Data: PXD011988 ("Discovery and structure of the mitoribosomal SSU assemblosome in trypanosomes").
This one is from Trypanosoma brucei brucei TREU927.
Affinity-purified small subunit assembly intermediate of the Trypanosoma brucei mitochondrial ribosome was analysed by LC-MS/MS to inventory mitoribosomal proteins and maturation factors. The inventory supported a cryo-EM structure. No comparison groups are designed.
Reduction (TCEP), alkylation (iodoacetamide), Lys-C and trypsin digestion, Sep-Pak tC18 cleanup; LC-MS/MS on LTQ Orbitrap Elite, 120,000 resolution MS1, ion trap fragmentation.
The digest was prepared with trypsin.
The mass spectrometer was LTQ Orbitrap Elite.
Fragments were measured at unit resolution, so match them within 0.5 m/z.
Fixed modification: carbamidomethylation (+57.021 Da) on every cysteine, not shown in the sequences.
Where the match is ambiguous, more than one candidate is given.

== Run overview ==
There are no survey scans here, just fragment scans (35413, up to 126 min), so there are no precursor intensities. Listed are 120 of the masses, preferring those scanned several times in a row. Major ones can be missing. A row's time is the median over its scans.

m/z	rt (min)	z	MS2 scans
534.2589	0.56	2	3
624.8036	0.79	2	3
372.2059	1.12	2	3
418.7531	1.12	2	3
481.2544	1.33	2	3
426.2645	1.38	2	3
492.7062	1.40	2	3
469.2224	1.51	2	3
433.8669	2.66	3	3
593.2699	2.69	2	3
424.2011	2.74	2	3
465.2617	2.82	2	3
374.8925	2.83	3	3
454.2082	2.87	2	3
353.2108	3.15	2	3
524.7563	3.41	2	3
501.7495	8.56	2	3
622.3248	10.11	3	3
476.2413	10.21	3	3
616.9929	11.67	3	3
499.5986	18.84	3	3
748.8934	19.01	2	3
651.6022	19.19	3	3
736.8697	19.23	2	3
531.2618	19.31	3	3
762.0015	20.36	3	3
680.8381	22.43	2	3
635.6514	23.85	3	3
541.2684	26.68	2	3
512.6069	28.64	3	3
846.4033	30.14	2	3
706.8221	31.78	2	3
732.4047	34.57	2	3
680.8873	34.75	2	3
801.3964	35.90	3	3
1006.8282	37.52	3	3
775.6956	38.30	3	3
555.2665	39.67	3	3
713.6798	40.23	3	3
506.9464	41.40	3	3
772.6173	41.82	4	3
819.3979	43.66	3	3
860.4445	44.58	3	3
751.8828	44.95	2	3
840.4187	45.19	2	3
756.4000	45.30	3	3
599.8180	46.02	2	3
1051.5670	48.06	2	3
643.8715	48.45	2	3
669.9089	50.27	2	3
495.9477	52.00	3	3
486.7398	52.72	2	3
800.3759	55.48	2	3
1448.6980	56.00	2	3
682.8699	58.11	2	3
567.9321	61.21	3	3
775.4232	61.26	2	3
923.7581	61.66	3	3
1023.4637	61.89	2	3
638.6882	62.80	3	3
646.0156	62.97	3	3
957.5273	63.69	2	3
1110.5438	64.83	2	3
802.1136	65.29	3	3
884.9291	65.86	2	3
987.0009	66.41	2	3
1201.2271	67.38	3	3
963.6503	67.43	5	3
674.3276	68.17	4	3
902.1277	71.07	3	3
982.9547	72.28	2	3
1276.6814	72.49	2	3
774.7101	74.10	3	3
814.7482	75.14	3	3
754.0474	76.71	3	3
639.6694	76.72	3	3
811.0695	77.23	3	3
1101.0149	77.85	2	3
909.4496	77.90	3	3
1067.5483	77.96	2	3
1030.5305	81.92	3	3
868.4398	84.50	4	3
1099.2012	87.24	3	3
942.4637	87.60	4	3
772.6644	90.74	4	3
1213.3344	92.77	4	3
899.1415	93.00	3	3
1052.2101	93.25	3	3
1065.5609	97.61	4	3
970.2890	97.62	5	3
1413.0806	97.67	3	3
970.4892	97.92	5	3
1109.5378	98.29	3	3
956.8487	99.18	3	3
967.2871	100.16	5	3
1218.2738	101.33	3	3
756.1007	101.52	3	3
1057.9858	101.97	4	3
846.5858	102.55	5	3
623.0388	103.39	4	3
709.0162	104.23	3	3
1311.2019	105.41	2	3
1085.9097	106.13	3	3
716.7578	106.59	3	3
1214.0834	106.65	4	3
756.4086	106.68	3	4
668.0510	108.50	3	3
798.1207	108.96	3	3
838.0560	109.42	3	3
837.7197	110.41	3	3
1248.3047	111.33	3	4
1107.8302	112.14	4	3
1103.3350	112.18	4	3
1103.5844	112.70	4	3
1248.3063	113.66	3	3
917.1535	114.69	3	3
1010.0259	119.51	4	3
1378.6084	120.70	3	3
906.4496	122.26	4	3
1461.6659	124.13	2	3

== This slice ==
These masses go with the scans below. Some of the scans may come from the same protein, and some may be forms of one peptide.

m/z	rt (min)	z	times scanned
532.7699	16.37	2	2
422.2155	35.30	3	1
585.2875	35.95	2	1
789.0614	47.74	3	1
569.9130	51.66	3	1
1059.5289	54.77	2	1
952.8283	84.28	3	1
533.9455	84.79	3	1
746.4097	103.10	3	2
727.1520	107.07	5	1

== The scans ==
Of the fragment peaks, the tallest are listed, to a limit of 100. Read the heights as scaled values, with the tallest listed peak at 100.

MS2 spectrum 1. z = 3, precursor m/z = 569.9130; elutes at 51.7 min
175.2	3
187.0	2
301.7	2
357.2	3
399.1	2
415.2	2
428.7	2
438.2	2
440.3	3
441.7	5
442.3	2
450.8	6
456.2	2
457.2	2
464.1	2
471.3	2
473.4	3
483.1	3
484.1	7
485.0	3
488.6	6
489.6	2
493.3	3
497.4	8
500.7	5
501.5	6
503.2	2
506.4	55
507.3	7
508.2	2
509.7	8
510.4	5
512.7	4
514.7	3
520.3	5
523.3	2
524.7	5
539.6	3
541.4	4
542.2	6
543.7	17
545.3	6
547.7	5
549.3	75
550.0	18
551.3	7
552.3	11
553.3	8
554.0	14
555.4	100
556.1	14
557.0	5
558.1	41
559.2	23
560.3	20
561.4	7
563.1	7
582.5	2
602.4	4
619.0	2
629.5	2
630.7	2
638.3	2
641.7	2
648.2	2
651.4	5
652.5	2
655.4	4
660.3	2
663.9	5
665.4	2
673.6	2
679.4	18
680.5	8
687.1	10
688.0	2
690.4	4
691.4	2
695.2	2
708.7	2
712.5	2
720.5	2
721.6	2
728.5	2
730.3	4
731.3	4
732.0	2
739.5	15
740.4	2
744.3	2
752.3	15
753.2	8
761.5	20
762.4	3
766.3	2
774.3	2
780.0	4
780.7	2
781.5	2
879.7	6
Assignment: none found

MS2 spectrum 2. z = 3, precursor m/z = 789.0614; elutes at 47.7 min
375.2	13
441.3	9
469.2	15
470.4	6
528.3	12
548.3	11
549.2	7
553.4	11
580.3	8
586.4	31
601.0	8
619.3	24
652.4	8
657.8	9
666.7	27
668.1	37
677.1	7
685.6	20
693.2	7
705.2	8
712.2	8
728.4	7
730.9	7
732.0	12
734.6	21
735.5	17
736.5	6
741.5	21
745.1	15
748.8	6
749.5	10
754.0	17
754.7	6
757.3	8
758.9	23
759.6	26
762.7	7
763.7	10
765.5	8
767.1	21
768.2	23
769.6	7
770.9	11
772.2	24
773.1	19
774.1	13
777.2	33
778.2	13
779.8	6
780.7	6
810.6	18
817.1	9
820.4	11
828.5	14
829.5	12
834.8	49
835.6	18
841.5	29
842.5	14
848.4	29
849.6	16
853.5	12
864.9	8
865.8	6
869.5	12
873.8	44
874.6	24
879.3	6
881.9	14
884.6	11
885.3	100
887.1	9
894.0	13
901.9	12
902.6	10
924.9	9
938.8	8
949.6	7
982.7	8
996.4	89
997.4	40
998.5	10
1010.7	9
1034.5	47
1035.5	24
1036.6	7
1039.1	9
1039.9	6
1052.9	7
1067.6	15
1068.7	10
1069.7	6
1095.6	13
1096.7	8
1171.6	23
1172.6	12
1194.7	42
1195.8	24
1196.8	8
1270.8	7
Assignment: RAQLPPAFDVVHWNDEDISR
Posterior probability: 99%
Runners-up: none found
Annotation:
y3	375.2
y5	619.3
y7	848.4
y8	1034.5
y9	1171.6
y9 2+	586.4
y10	1270.8
y11 2+	685.6
b4	469.2
b10	1095.6
b11	1194.7
b12 2+	666.7
b13 2+	759.6
b15 2+	873.8
b8 2+ or a4	441.3
b10 2+ or b5-H2O	548.3
b17 2+ or b9	996.4
b4 isotope	470.4
y7 isotope	849.6
y8 isotope	1035.5
b10 isotope	1096.7
y9 isotope	1172.6
b11 isotope	1195.8

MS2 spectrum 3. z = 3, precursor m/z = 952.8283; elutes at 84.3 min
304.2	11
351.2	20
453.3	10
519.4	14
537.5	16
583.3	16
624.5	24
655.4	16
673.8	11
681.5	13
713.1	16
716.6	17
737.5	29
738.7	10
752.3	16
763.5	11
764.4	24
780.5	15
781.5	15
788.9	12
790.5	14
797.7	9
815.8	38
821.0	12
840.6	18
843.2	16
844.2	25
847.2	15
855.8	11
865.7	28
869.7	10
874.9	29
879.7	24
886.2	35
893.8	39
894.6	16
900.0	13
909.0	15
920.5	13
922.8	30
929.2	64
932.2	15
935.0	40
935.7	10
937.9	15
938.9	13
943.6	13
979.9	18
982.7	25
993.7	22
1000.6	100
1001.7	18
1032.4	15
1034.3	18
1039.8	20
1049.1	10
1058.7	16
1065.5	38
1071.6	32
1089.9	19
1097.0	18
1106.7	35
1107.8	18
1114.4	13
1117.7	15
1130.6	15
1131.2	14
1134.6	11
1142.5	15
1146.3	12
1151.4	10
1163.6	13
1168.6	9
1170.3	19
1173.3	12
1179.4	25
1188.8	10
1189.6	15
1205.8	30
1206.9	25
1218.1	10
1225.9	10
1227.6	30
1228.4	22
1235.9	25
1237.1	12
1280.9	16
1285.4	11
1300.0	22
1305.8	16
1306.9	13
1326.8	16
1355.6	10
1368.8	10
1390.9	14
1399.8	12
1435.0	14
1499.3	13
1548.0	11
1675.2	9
Assignment: GLFNVVTNWDRDLVGVAPLAEWQEK
Posterior probability: 99%
Runners-up: none found
Annotation:
y6	790.5
y8	1000.6
y9	1071.6
y12	1326.8
y19 2+	1114.4
y20 2+	1163.6
b14 2+	815.8
b15 2+	844.2
b16 2+	893.8
b17 2+	929.2
b19 2+	1034.3
b24 2+	1355.6
y11 or b22 2+	1227.6
y8 isotope	1001.7

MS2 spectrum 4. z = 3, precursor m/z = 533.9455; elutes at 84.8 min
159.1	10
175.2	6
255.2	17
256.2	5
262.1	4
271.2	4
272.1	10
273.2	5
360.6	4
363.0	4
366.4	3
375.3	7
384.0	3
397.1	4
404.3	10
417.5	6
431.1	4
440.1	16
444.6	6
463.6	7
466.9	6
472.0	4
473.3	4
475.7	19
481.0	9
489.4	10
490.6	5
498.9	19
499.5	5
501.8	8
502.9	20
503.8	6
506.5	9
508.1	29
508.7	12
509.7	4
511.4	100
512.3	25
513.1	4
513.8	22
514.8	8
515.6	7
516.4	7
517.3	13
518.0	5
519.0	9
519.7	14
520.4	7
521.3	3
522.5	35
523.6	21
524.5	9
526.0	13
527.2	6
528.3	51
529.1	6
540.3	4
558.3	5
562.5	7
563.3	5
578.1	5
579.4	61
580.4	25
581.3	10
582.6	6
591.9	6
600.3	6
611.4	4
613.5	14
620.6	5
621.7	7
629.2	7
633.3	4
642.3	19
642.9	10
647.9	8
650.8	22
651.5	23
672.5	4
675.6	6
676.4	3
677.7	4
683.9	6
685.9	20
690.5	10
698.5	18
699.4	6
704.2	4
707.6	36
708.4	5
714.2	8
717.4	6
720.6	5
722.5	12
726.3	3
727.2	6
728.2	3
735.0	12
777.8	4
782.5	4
Assignment: unknown

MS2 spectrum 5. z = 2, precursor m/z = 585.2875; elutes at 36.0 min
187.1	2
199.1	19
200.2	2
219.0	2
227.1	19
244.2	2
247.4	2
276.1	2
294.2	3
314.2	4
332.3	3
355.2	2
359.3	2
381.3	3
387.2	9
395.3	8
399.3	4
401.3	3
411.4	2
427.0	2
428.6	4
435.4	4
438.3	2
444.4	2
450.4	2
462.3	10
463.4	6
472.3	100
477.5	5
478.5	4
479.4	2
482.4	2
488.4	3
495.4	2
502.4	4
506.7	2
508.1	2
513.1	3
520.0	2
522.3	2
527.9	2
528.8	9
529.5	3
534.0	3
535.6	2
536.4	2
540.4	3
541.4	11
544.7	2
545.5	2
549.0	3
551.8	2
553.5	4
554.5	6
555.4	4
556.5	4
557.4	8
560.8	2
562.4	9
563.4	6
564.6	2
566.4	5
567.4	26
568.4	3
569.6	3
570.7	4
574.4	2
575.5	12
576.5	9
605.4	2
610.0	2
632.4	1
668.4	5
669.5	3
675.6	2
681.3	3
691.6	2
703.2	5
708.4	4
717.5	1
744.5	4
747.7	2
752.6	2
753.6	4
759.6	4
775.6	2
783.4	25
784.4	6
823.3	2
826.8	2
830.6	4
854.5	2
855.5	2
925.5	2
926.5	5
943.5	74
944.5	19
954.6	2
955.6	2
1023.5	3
Assignment: LLSDDGSSTFK
Posterior probability: 99%
Runners-up: none found
Annotation:
y2	294.2
y3	395.3
y9	943.5
y9 2+	472.3
y10 2+	528.8
b2	227.1
b3	314.2
b10	1023.5
y9-NH3	926.5
a2	199.1
a4	401.3
y9 isotope	944.5

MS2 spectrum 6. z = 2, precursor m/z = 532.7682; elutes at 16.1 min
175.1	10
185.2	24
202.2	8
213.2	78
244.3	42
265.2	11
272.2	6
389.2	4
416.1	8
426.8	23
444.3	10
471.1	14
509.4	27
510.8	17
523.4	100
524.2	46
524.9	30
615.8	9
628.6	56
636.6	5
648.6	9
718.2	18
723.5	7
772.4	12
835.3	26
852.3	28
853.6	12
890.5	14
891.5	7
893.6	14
Assignment: no confident match

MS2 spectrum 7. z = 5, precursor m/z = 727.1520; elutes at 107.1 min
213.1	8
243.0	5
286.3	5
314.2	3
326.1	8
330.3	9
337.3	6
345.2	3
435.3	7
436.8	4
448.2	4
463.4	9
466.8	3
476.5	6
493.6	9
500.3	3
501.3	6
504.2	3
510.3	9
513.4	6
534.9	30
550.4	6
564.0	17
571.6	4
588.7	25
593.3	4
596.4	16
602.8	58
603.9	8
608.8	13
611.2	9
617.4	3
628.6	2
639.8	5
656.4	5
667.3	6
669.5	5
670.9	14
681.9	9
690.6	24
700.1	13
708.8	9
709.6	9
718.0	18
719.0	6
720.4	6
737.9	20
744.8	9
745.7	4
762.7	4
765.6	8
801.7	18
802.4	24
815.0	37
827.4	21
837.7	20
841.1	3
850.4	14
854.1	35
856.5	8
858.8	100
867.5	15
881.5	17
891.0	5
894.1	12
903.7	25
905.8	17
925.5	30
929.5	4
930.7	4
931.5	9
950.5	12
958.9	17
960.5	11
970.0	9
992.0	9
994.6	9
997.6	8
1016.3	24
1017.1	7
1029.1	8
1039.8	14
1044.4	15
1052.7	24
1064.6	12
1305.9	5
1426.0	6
Assignment: unassigned

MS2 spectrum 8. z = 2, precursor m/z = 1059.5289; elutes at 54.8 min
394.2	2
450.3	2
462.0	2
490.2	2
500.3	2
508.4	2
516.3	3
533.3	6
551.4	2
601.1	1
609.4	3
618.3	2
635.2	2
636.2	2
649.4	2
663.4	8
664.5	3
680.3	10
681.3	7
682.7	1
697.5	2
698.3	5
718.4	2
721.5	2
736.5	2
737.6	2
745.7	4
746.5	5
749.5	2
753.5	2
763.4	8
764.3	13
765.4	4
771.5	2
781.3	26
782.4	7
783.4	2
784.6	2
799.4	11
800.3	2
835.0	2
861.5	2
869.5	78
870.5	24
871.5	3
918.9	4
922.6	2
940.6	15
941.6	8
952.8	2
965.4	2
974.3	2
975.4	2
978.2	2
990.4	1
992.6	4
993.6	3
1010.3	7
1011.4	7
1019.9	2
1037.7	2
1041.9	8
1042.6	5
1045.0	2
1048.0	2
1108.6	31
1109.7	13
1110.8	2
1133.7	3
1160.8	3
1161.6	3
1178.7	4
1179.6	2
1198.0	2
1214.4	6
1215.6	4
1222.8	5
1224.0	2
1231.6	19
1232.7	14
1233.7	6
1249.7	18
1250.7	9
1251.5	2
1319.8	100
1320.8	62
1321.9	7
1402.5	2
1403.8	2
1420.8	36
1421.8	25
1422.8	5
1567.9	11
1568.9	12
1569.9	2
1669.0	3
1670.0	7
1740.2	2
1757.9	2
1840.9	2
Assignment: YTNATFTPNPAAPYTFTLK
Posterior probability: 99%
Runners-up: none found
Annotation:
y4	508.4
y5	609.4
y7	869.5
y8	940.6
y10	1108.6
y11	1222.8
y12	1319.8
y13	1420.8
y14	1567.9
y15	1669.0
b4	450.3
b6	698.3
b7	799.4
b11	1178.7
b12	1249.7
b16	1757.9
b5-H2O	533.3
b6-H2O	680.3
b7-H2O	781.3
b9-H2O	992.6
b12-H2O	1231.6
b7 isotope	800.3
y8 isotope	941.6
y10 isotope	1109.7
b11 isotope	1179.6
b12-H2O isotope	1232.7
b12 isotope	1250.7
y12 isotope	1320.8
y13 isotope	1421.8
y14 isotope	1568.9

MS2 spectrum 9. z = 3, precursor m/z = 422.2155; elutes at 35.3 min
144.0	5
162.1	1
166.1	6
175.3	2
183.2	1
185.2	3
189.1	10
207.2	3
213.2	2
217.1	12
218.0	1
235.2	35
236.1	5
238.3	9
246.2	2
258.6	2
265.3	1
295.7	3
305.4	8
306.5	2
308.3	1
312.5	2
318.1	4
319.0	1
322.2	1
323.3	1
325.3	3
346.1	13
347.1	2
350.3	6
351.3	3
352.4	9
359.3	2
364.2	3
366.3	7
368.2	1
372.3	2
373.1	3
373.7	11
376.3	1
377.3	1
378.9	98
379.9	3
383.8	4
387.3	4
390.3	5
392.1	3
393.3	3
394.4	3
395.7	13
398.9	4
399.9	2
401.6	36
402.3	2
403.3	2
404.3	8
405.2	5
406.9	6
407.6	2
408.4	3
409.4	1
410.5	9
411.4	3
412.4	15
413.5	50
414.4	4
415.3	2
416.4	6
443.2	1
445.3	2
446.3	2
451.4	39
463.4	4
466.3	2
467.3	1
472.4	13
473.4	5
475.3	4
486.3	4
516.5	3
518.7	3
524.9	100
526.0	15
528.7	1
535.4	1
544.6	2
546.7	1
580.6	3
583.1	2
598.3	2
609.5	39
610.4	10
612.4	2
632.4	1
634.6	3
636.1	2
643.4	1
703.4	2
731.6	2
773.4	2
Assignment: DTFVVLDYHR
Posterior probability: 99%
Runners-up: none found
Annotation:
y3	475.3
y3 2+	238.3
y5	703.4
y5 2+	352.4
y5 3+	235.2
y6 2+	401.6
y7 2+	451.4
y8 2+	524.9
b2	217.1
b3	364.2
b7 2+	395.7
b3-H2O	346.1
a2	189.1

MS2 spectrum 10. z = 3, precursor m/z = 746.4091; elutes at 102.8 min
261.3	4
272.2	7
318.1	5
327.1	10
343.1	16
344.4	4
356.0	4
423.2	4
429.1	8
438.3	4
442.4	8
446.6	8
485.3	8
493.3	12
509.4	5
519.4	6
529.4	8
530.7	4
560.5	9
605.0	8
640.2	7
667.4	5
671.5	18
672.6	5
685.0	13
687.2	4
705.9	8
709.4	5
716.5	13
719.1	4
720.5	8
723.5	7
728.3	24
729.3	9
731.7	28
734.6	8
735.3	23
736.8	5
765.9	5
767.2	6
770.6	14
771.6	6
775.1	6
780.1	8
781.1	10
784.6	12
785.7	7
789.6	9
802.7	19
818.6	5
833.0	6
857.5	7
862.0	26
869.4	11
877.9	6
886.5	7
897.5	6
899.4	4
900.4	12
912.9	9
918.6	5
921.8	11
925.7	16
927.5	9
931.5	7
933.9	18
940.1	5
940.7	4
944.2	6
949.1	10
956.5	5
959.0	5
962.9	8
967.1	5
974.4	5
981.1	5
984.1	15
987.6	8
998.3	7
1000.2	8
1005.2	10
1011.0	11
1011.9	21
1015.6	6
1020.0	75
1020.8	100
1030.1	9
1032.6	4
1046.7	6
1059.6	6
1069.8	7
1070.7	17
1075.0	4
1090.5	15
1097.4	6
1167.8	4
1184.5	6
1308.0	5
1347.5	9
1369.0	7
Assignment: unassigned

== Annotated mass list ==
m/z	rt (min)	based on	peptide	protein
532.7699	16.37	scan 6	no label	-
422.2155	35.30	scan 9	DTFVVLDYHR	Guide RNA binding protein (Q382K8)
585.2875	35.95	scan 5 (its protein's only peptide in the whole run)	LLSDDGSSTFK	Coatomer subunit gamma (Q382Z1) (rests on one peptide)
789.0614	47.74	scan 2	RAQLPPAFDVVHWNDEDISR	Guide RNA binding protein (Q382K8)
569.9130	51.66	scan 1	no label	-
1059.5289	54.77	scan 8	YTNATFTPNPAAPYTFTLK	Guide RNA binding protein (Q382K8)
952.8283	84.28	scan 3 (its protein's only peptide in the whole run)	GLFNVVTNWDRDLVGVAPLAEWQEK	ATP synthase mitochondrial F1 complex assembly factor 1 (Q38CY4) (rests on one peptide)
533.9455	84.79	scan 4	no label	-
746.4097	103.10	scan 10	no label	-
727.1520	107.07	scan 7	no label	-

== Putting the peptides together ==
- Scans 2, 8 and 9: 3 peptides of Guide RNA binding protein (Tb11.01.4860, Q382K8). These scans cover residues 68-87, 97-106 and 151-169 of its 224 residues.